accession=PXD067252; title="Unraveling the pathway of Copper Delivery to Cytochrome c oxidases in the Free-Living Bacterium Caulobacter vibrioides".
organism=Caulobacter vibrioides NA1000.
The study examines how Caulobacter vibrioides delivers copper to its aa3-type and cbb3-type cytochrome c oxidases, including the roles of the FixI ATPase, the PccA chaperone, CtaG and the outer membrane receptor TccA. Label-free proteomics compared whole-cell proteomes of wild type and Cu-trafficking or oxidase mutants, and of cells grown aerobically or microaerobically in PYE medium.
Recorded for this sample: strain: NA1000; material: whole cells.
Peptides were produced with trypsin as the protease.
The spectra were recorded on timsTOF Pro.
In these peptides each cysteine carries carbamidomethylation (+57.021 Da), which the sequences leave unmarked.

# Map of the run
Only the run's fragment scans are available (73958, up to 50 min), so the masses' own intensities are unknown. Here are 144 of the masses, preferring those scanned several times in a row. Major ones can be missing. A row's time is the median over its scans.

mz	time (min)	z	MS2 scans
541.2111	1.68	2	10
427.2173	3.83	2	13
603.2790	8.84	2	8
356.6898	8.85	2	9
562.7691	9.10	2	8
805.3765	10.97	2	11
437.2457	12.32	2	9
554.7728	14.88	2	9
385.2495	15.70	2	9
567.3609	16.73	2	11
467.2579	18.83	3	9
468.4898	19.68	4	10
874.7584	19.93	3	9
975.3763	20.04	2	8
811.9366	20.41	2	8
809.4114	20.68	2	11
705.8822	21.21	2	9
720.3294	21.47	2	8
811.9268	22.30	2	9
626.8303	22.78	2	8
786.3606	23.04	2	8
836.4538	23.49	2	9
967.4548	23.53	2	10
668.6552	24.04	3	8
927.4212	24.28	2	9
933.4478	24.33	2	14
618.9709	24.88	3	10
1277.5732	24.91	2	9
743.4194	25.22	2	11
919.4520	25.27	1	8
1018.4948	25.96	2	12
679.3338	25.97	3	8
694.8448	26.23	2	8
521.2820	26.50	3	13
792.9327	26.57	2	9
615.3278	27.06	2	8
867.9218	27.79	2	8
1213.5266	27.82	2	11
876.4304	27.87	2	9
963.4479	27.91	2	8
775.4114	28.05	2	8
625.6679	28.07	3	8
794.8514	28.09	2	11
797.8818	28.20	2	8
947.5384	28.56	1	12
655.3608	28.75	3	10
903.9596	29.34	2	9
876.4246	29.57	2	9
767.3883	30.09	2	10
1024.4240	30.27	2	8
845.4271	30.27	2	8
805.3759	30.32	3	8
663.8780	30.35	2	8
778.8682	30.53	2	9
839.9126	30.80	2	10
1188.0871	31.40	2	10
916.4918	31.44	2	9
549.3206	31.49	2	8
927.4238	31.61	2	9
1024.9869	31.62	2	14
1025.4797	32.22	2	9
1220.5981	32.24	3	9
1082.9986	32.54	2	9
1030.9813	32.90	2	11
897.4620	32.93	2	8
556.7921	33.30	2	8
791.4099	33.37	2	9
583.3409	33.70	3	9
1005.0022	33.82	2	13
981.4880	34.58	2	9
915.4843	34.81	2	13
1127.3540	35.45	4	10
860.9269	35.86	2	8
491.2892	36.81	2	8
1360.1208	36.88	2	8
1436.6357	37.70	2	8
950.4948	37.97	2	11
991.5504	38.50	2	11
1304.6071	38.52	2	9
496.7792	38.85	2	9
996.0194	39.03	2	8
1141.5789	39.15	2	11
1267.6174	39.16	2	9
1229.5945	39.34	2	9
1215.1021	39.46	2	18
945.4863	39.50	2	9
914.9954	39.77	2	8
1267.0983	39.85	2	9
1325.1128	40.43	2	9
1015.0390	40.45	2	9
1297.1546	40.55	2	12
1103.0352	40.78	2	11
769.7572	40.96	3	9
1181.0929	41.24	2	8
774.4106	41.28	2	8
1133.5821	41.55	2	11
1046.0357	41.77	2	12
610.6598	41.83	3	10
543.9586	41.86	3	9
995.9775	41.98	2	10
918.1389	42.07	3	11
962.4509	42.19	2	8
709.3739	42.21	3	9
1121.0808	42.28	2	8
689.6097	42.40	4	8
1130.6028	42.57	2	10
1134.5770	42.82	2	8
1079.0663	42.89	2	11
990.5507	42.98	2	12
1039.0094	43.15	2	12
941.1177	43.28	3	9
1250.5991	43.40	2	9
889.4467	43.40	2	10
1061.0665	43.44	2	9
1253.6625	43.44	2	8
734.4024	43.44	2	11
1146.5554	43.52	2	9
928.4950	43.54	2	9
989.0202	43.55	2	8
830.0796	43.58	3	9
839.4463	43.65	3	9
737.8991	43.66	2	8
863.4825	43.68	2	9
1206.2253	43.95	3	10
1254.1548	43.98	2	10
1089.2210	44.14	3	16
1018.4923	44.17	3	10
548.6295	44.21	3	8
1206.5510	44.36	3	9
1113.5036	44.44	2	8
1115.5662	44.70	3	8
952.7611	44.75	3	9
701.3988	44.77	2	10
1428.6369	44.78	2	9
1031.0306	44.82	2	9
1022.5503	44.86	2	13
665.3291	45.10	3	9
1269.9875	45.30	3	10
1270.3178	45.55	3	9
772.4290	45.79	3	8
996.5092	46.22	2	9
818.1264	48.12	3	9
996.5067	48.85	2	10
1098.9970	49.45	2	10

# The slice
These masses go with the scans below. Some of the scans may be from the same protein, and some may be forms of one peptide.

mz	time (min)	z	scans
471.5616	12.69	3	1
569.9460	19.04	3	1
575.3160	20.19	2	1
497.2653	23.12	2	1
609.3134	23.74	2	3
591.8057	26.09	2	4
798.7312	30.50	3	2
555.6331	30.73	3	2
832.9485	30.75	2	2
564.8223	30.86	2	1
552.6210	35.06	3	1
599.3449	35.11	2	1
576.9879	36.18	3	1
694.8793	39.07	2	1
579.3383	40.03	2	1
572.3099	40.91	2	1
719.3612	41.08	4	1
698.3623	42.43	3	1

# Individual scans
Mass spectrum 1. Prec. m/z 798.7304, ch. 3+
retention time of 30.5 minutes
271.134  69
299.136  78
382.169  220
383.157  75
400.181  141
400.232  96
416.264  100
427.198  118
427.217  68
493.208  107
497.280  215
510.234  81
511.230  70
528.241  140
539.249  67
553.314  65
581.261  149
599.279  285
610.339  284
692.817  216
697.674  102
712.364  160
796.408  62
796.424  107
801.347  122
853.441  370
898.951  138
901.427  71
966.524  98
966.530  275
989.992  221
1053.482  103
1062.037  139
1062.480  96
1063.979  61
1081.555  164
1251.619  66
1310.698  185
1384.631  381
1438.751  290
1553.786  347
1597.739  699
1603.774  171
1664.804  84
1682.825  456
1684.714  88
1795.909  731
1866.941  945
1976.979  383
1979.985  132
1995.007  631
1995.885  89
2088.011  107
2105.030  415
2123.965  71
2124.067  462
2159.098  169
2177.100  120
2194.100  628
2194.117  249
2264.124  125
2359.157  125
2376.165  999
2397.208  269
Rank 1: EAAQQALEDQKTDIGWGHQIR, 99%
Source protein: Peptide chain release factor 2 (prfB, B8GWM3)
Fragment ions: 382.169 b4-H2O, 383.157 b4-NH3, 400.181 b4, 416.264 y3, 510.234 b5-H2O, 528.241 b5, 553.314 y4, 581.261 b6-H2O, 599.279 b6, 610.339 y5, 712.364 b7, 796.424 y6, 853.441 y7, 966.524 y8, 1062.037 y18 2+, 1081.555 y9, 1310.698 y11, 1438.751 y12, 1553.786 y13, 1664.804 y14-H2O, 1682.825 y14, 1795.909 y15, 1866.941 y16, 1976.979 y17-H2O, 1995.007 y17, 2105.030 y18-H2O, 2177.100 y19-NH3, 2194.100 y19

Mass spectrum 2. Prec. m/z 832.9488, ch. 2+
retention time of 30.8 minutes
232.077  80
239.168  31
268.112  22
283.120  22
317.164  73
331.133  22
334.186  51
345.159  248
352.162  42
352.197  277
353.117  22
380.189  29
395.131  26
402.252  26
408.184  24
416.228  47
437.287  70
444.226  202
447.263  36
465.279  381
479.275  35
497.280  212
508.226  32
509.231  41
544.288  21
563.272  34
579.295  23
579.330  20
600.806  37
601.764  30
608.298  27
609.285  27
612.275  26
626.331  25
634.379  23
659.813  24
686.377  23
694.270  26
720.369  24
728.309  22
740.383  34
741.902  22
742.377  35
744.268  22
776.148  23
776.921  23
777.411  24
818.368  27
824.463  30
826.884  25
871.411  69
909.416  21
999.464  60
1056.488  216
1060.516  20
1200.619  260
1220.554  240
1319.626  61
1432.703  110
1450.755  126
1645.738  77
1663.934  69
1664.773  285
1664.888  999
Rank 1: LTHIPTGIAVACQAGR, 60%
Source protein: Peptide chain release factor 2 (prfB, B8GWM3), if the peptide is right
Fragment ions: 334.186 b3-H2O, 352.197 b3, 437.287 a4, 447.263 b4-H2O, 465.279 b4, 600.806 y12 2+, 1200.619 y12, 1450.755 y14, 1664.888 precursor

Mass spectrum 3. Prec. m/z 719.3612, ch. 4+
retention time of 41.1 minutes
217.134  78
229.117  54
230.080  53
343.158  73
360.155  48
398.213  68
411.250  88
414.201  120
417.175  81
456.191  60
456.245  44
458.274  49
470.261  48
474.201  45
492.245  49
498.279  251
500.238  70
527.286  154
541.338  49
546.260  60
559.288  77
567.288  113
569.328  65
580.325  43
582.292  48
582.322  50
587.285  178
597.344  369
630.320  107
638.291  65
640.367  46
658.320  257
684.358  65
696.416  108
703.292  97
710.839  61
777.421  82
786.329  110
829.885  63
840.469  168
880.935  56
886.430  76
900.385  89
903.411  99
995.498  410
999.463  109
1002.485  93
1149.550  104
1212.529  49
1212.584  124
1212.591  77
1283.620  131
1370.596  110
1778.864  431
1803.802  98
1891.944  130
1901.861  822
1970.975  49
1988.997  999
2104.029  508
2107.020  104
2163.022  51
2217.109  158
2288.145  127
Rank 1: MLGDGLAIDPLGSTLHAPCDGSVVSVHR, 99%
Source protein: phosphoenolpyruvate--protein phosphotransferase (CCNA_00571, A0A0H3C647)
Fragment ions: 217.134 a2, 229.117 ID internal, 411.250 y3, 417.175 b4, 456.191 b5-H2O, 456.245 PLGST internal, 474.201 b5, 498.279 y4, 559.288 a6, 569.328 PLGSTL internal, 580.325 y5-NH3, 587.285 b6, 597.344 y5, 658.320 b7, 696.416 y6, 710.839 y13 2+, 840.469 y8, 880.935 y17-H2O 2+, 886.430 b9, 1212.584 y11, 1283.620 y12, 1778.864 y17, 1891.944 y18, 1970.975 y19-H2O, 1988.997 y19, 2104.029 y20, 2217.109 y21, 2288.145 y22

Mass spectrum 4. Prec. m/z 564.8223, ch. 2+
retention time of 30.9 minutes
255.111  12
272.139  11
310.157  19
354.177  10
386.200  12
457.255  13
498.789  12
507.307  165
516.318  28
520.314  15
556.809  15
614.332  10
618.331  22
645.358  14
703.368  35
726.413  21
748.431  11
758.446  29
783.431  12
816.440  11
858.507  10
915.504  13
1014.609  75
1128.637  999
Rank 1: DRVLELVER, 99%
Source protein: AcrR-family transcriptional regulator (CCNA_01235, A0A0H3C6V4)
Fragment ions: 255.111 b2-NH3, 272.139 b2, 354.177 b3-NH3, 386.200 y3-NH3, 498.789 y8-NH3 2+, 507.307 y8 2+, 516.318 y4, 645.358 y5, 726.413 b6, 758.446 y6, 1128.637 precursor

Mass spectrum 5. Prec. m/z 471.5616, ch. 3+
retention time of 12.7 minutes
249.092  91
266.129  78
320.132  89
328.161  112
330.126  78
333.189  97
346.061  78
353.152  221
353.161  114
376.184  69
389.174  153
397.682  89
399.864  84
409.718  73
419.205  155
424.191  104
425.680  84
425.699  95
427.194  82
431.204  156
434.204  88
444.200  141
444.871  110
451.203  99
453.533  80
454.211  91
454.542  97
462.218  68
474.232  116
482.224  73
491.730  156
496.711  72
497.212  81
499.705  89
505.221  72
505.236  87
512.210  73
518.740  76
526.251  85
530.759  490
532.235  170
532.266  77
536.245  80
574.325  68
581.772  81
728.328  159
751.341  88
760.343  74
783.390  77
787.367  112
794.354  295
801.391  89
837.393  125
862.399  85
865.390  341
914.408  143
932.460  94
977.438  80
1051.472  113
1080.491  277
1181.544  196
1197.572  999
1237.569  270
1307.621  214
Rank 1: SQHQNREEAWK, 99%
Source protein: Peptide chain release factor 2 (prfB, B8GWM3)
Fragment ions: 333.189 y2, 353.161 b3, 376.184 b6 2+, 399.864 y9 3+, 409.718 y6 2+, 496.711 b8-NH3 2+, 497.212 b8-NH3 2+ isotope, 505.221 b8 2+, 530.759 y8 2+, 532.235 b9-NH3 2+, 801.391 y6-NH3, 862.399 b7-H2O, 932.460 y7, 1080.491 b9, 1197.572 y9, 1307.621 y10-H2O

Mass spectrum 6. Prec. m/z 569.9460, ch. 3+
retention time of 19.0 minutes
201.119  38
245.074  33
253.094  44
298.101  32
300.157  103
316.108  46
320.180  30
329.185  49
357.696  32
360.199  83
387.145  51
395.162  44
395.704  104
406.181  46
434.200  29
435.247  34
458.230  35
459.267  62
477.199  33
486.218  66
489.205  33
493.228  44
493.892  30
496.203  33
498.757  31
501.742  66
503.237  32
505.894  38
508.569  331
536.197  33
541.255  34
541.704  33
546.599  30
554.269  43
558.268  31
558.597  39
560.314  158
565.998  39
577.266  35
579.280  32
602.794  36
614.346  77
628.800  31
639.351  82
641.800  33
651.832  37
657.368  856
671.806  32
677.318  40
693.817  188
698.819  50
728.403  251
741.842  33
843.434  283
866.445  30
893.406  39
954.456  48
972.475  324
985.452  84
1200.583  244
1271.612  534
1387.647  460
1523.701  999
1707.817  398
Rank 1: AIHDAPTPDRVEACR, 99%
Source protein: Cytoplasmic protein (CCNA_03433, A0A0H3CD31)
Fragment ions: 300.157 VEA internal, 395.704 y6 2+, 406.181 y3, 493.228 y8-NH3 2+, 501.742 y8 2+, 508.569 y13 3+, 651.832 b12 2+, 693.817 y12 2+, 985.452 y8-NH3, 1200.583 y10, 1271.612 y11, 1523.701 y13, 1707.817 precursor

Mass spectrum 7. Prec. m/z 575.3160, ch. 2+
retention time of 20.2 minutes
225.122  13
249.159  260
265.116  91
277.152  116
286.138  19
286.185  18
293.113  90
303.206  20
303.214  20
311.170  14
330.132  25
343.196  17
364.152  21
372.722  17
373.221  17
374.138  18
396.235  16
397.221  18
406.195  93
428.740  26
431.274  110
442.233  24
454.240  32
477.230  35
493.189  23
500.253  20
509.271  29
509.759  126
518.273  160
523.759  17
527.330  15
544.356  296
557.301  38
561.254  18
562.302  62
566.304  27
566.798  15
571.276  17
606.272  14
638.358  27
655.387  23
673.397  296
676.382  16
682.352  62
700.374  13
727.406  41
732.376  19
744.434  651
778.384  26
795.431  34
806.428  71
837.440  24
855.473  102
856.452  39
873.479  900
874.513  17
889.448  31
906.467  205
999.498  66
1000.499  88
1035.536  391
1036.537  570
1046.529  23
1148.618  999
Rank 1: LYEAELQKR, 99%
Source protein: Peptide chain release factor 2 (prfB, B8GWM3)
Fragment ions: 249.159 a2, 265.116 YE-CO internal, 277.152 b2, 286.185 y2-NH3, 293.113 YE internal, 303.214 y2, 330.132 EAE internal, 364.152 YEA internal, 372.722 y6 2+, 406.195 b3, 431.274 y3, 477.230 b4, 493.189 YEAE internal, 527.330 y4-NH3, 544.356 y4, 566.304 precursor-H2O 2+, 566.798 precursor-NH3 2+, 606.272 b5, 655.387 y5-H2O, 673.397 y5, 727.406 y6-NH3, 744.434 y6, 855.473 y7-H2O, 856.452 y7-NH3, 873.479 y7, 1036.537 y8

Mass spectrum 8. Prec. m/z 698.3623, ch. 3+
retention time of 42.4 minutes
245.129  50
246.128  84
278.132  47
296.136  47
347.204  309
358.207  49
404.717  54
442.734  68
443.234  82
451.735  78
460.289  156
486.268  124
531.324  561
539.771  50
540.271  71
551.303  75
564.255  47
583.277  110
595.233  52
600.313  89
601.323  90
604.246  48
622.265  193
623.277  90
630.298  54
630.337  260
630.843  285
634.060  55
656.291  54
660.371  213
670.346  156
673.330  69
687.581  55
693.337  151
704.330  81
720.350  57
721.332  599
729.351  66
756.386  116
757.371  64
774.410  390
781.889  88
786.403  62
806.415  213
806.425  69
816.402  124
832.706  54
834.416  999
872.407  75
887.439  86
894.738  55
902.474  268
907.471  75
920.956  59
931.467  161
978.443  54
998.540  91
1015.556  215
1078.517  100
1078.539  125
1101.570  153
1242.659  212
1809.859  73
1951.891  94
Rank 1: THGYYVLPFLQNEAITAR, 99%
Source protein: Cytoplasmic protein (CCNA_03433, A0A0H3CD31)
Fragment ions: 245.129 PF internal, 296.136 b3, 347.204 y3, 442.734 y8-H2O 2+, 451.735 y8 2+, 460.289 y4, 486.268 PFLQ internal, 531.324 y5, 539.771 b9 2+, 600.313 PFLQN internal, 604.246 b5-H2O, 622.265 b5, 630.337 y11 2+, 630.843 y11 2+ isotope, 660.371 y6, 693.337 a6, 721.332 b6, 774.410 y7, 781.889 b13 2+, 806.425 a7, 816.402 b7-H2O, 834.416 b7, 902.474 y8, 931.467 b8, 998.540 y9-NH3, 1015.556 y9, 1078.539 b9, 1242.659 y11-NH3

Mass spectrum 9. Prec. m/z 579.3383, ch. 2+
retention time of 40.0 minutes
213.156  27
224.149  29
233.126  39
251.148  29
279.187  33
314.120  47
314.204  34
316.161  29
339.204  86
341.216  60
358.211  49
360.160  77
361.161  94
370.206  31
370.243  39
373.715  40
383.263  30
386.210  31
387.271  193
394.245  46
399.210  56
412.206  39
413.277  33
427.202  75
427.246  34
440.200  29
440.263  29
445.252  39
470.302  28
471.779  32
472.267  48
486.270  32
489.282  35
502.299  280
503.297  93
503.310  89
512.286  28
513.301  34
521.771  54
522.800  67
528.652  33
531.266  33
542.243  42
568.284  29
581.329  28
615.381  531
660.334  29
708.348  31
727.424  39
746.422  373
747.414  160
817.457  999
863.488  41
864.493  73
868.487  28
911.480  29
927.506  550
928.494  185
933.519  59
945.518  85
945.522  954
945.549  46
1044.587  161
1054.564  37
Rank 1: IVQAMLDLVR, 99%
Source protein: AcrR-family transcriptional regulator (CCNA_01235, A0A0H3C6V4)
Fragment ions: 341.216 b3, 360.160 MLD internal, 370.243 y3-NH3, 373.715 y6 2+, 387.271 y3, 394.245 b4-H2O, 502.299 y4, 522.800 y9 2+, 615.381 y5, 746.422 y6, 817.457 y7, 927.506 y8-H2O, 928.494 y8-NH3, 945.518 y8, 1044.587 y9

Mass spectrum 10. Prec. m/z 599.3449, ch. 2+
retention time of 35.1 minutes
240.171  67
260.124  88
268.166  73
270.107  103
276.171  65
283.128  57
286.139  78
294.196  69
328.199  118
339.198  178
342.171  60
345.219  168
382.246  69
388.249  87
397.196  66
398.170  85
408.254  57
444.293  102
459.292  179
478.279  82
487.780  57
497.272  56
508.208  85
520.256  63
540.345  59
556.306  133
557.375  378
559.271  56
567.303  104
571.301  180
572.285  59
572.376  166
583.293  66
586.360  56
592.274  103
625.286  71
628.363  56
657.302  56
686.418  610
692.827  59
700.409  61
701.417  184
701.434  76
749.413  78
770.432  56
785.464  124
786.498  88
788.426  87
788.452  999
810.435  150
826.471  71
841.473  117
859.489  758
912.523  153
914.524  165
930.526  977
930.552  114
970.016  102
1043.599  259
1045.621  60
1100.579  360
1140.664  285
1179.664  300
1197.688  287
Rank 1: GPLAASELALGAK, 99%
Source protein: Cytoplasmic protein (CCNA_03433, A0A0H3CD31)
Fragment ions: 240.171 a3, 268.166 b3, 459.292 y5, 497.272 b6, 572.376 y6, 701.417 y7, 788.452 y8, 810.435 b9, 841.473 y9-H2O, 859.489 y9, 912.523 y10-H2O, 930.526 y10, 1140.664 y12, 1197.688 precursor

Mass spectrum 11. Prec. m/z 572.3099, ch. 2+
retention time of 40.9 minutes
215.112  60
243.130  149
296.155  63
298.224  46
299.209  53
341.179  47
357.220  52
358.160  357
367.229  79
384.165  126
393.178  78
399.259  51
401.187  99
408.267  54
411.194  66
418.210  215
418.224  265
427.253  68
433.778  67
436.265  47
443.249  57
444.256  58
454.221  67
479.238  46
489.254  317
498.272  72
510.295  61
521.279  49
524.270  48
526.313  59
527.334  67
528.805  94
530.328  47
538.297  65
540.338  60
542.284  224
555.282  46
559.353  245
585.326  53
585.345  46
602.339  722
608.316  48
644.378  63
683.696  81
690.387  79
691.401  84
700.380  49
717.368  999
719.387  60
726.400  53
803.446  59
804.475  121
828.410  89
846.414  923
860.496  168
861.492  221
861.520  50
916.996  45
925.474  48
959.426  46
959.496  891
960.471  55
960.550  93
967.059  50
Rank 1: ALLEDLAWGR, 99%
Source protein: Cytoplasmic protein (CCNA_03433, A0A0H3CD31)
Fragment ions: 215.112 y2-NH3, 358.160 LED internal, 399.259 a4, 401.187 y3-NH3, 418.224 y3, 427.253 b4, 489.254 y4, 524.270 b5-H2O, 542.284 b5, 585.326 y5-NH3, 602.339 y5, 717.368 y6, 726.400 b7, 828.410 y7-H2O, 846.414 y7, 959.496 y8

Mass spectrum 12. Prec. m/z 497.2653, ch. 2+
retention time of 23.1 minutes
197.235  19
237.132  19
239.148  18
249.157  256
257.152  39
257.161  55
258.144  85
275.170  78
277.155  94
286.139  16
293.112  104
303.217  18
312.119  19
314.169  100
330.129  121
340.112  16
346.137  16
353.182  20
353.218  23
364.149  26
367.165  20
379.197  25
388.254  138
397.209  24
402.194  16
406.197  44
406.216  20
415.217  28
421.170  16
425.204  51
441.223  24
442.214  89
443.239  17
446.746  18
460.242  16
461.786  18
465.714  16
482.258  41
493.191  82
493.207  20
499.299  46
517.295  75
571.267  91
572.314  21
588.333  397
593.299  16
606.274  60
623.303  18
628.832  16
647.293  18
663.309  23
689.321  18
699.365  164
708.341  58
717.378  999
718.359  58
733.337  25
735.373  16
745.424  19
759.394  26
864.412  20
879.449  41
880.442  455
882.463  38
Compared with scan 7, the neutral mass is about 156.10 Da lighter. Shared peaks include that scan's b2, b3 and b5. Moved by the same mass: that scan's y3 to 275.170 (y2 here), y4 to 388.254 (y3 here), y5 to 517.295 (y4 here), y6 to 588.333 (y5 here), y7 to 717.378 (y6 here).
Rank 1: LYEAELQK, 99%
Source protein: Peptide chain release factor 2 (prfB, B8GWM3)
Fragment ions: 249.157 a2, 257.161 y2-H2O, 258.144 y2-NH3, 275.170 y2, 277.155 b2, 293.112 YE internal, 312.119 EAE-H2O internal, 314.169 AEL internal, 330.129 EAE internal, 346.137 YEA-H2O internal, 364.149 YEA internal, 388.254 y3, 406.197 b3, 493.191 YEAE internal, 517.295 y4, 588.333 y5, 606.274 b5, 699.365 y6-H2O, 717.378 y6, 880.442 y7

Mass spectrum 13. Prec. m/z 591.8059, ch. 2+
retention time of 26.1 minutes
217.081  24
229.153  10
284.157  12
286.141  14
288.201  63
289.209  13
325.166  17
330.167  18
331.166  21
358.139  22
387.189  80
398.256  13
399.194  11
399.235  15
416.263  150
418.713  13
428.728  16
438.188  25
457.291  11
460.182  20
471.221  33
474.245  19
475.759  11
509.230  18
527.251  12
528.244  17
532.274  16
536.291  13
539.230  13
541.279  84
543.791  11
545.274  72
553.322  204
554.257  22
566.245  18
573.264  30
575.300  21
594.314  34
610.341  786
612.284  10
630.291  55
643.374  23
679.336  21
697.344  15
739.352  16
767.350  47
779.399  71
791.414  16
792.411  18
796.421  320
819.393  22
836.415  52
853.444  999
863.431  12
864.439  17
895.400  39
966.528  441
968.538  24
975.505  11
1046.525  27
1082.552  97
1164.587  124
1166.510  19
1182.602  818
Compared with scan 1, this peptide measures about 1211.57 Da lighter. Recurring here: that scan's y3, y4, y5, y6, y7 and y8.
Rank 1: TDIGWGHQIR, 99%
Source protein: Peptide chain release factor 2 (prfB, B8GWM3)
Fragment ions: 217.081 b2, 286.141 DIG internal, 288.201 y2, 330.167 b3, 387.189 b4, 399.235 y3-NH3, 416.263 y3, 418.713 y7-NH3 2+, 438.188 GWGH internal, 509.230 WGHQ internal, 532.274 y9-H2O 2+, 536.291 y4-NH3, 541.279 y9 2+, 545.274 a5, 553.322 y4, 573.264 b5, 610.341 y5, 612.284 b6-H2O, 630.291 b6, 739.352 a7, 767.350 b7, 779.399 y6-NH3, 796.421 y6, 836.415 y7-NH3, 853.444 y7, 895.400 b8, 966.528 y8, 1182.602 precursor

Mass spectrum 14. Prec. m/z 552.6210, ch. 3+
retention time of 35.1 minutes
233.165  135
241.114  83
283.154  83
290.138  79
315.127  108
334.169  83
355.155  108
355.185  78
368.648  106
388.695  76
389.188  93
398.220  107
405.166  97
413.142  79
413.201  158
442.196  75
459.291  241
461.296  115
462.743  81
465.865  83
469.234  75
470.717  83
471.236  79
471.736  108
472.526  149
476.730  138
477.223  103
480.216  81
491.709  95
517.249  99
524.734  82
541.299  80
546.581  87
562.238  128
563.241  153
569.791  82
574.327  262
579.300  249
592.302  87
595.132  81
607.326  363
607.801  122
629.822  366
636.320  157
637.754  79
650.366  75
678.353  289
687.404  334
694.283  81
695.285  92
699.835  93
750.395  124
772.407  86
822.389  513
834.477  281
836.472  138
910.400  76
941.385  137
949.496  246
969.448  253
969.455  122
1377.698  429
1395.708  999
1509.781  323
Rank 1: FLHTHADFIDQALK, 99%
Source protein: Cytoplasmic protein (CCNA_03433, A0A0H3CD31)
Fragment ions: 233.165 a2, 398.220 b3, 459.291 y4, 574.327 y5, 579.300 y10 2+, 629.822 y11 2+, 636.320 b5, 687.404 y6, 822.389 b7, 834.477 y7, 949.496 y8, 969.455 b8, 1377.698 y12-H2O, 1395.708 y12

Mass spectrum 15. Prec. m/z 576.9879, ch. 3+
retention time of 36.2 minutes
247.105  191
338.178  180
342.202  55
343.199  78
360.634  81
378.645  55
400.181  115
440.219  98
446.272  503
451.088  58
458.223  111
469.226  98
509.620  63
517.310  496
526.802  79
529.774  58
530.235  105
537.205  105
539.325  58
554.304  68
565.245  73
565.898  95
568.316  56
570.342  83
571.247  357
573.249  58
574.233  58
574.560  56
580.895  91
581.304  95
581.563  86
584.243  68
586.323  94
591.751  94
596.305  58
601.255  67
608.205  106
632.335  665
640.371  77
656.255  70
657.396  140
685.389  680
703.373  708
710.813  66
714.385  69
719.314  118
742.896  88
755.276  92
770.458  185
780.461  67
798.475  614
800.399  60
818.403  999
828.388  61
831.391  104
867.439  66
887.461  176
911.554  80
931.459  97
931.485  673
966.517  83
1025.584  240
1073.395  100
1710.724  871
Rank 1: VKDGATLILDADAGTLR, 99%
Source protein: phosphoenolpyruvate--protein phosphotransferase (CCNA_00571, A0A0H3C647)
Fragment ions: 342.202 ILD internal, 343.199 b3, 446.272 y4, 517.310 y5, 632.335 y6, 657.396 a7, 685.389 b7, 703.373 y7, 780.461 b8-H2O, 798.475 b8, 800.399 y8-H2O, 818.403 y8, 911.554 b9, 931.485 y9

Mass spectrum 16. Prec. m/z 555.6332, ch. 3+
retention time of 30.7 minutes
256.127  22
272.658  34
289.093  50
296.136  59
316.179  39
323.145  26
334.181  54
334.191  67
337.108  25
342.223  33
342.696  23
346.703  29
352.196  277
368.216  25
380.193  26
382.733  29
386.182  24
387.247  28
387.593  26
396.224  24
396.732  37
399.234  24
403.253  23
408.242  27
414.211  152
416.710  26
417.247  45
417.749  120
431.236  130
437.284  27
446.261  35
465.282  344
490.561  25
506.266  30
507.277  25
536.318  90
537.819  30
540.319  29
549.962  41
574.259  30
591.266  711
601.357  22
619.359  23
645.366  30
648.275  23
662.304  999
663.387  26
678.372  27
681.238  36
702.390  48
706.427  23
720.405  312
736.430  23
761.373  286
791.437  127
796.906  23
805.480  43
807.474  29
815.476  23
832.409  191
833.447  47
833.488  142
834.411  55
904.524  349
Rank 1: LTHIPTGIAVACQAGR, 99%
Source protein: Peptide chain release factor 2 (prfB, B8GWM3)
Fragment ions: 256.127 PTG internal, 296.136 y5 2+, 323.145 y6-NH3 2+, 334.191 b3-H2O, 352.196 b3, 408.242 b8-H2O 2+, 414.211 y4-NH3, 416.710 y8 2+, 417.247 b8 2+, 431.236 y4, 437.284 a4, 465.282 b4, 537.819 b11 2+, 549.962 precursor-NH3 3+, 591.266 y5, 645.366 b6-H2O, 662.304 y6, 663.387 b6, 702.390 b7-H2O, 720.405 b7, 761.373 y7, 815.476 b8-H2O, 832.409 y8, 833.488 b8, 904.524 b9

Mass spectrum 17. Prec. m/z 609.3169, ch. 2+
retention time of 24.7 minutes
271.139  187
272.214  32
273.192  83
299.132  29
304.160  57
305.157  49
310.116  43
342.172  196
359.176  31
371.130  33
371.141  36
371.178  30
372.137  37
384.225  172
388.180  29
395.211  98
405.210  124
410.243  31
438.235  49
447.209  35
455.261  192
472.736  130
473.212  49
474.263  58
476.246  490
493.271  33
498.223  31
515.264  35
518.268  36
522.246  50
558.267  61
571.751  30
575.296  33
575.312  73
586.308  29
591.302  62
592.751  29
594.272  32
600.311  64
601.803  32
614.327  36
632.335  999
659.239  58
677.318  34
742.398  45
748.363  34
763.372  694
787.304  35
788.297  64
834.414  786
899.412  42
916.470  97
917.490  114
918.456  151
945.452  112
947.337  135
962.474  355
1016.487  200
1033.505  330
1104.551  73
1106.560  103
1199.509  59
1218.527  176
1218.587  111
Rank 1: IAAQAMGVATER, 99%
Source protein: Cytoplasmic protein (CCNA_03433, A0A0H3CD31)
Fragment ions: 271.139 AAQ internal, 304.160 y2, 359.176 AMGV internal, 384.225 b4, 388.180 y3-NH3, 405.210 y3, 438.235 b5-NH3, 455.261 b5, 472.736 y9-H2O 2+, 476.246 y4, 575.312 y5, 586.308 b6, 600.311 precursor-H2O 2+, 614.327 y6-H2O, 632.335 y6, 742.398 b8, 763.372 y7, 834.414 y8, 945.452 y9-NH3, 962.474 y9, 1016.487 y10-NH3, 1033.505 y10, 1104.551 y11

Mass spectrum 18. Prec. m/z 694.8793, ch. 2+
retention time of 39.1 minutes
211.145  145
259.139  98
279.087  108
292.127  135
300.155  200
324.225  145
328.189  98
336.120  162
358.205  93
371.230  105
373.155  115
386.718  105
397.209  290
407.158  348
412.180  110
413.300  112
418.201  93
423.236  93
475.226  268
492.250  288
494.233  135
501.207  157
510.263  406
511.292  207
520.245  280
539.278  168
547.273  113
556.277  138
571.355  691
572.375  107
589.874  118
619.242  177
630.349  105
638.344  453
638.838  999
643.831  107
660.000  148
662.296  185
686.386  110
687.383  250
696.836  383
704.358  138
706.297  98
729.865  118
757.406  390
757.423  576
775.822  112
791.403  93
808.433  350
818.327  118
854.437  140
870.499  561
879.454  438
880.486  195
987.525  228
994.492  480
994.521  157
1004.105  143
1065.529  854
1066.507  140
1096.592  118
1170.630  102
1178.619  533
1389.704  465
Rank 1: LPLADANALSFTR, 99%
Source protein: Transporter, drug/metabolite exporter family (CCNA_00091, A0A0H3C575)
Fragment ions: 211.145 b2, 259.139 y2-NH3, 300.155 LAD internal, 324.225 b3, 397.209 PLAD internal, 423.236 y3, 492.250 y4-H2O, 510.263 y4, 638.344 y12 2+, 791.403 y7-NH3, 808.433 y7, 879.454 y8, 994.492 y9, 1065.529 y10, 1178.619 y11
Probably co-isolated: GYDAILADPVLSR (2+, m/z 695.37): 336.120 b3, 407.158 b4, 571.355 y5, 686.386 y6, 704.358 b7, 757.423 y7, 870.499 y8

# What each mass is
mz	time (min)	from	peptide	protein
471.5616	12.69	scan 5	SQHQNREEAWK	prfB
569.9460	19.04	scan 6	AIHDAPTPDRVEACR	Cytoplasmic protein (A0A0H3CD31)
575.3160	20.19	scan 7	LYEAELQKR	prfB
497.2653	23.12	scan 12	LYEAELQK	prfB
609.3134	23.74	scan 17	IAAQAMGVATER	Cytoplasmic protein (A0A0H3CD31)
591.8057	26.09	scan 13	TDIGWGHQIR	prfB
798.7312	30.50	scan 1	EAAQQALEDQKTDIGWGHQIR	prfB
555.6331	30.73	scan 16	LTHIPTGIAVACQAGR	prfB
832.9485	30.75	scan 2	LTHIPTGIAVACQAGR (uncertain)	prfB, if the peptide is right
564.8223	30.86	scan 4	DRVLELVER	AcrR-family transcriptional regulator (A0A0H3C6V4)
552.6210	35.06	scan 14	FLHTHADFIDQALK	Cytoplasmic protein (A0A0H3CD31)
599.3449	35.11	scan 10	GPLAASELALGAK	Cytoplasmic protein (A0A0H3CD31)
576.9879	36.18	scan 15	VKDGATLILDADAGTLR	phosphoenolpyruvate--protein phosphotransferase (A0A0H3C647)
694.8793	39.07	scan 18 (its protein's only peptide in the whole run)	LPLADANALSFTR	Transporter, drug/metabolite exporter family (A0A0H3C575) (rests on one peptide)
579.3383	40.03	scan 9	IVQAMLDLVR	AcrR-family transcriptional regulator (A0A0H3C6V4)
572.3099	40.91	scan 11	ALLEDLAWGR	Cytoplasmic protein (A0A0H3CD31)
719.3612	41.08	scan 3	MLGDGLAIDPLGSTLHAPCDGSVVSVHR	phosphoenolpyruvate--protein phosphotransferase (A0A0H3C647)
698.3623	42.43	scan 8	THGYYVLPFLQNEAITAR	Cytoplasmic protein (A0A0H3CD31)

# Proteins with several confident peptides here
- Scans 1, 5, 7, 12, 13 and 16: 6 peptides of Peptide chain release factor 2 (prfB, B8GWM3). These scans cover residues 258-284 and 290-319 of its 371 residues. Scan 2 may belong here too.
- Scans 3 and 15: 2 peptides of phosphoenolpyruvate--protein phosphotransferase (CCNA_00571, A0A0H3C647). These scans cover residues 57-84 and 517-533 of its 878 residues.
- Scans 4 and 9: 2 peptides of AcrR-family transcriptional regulator (CCNA_01235, A0A0H3C6V4). These scans cover residues 35-44 and 103-111 of its 210 residues.
- Scans 6, 8, 10, 11, 14 and 17: 6 peptides of Cytoplasmic protein (CCNA_03433, A0A0H3CD31). These scans cover residues 69-78, 121-134, 140-152, 199-213, 218-229 and 318-335 of its 409 residues.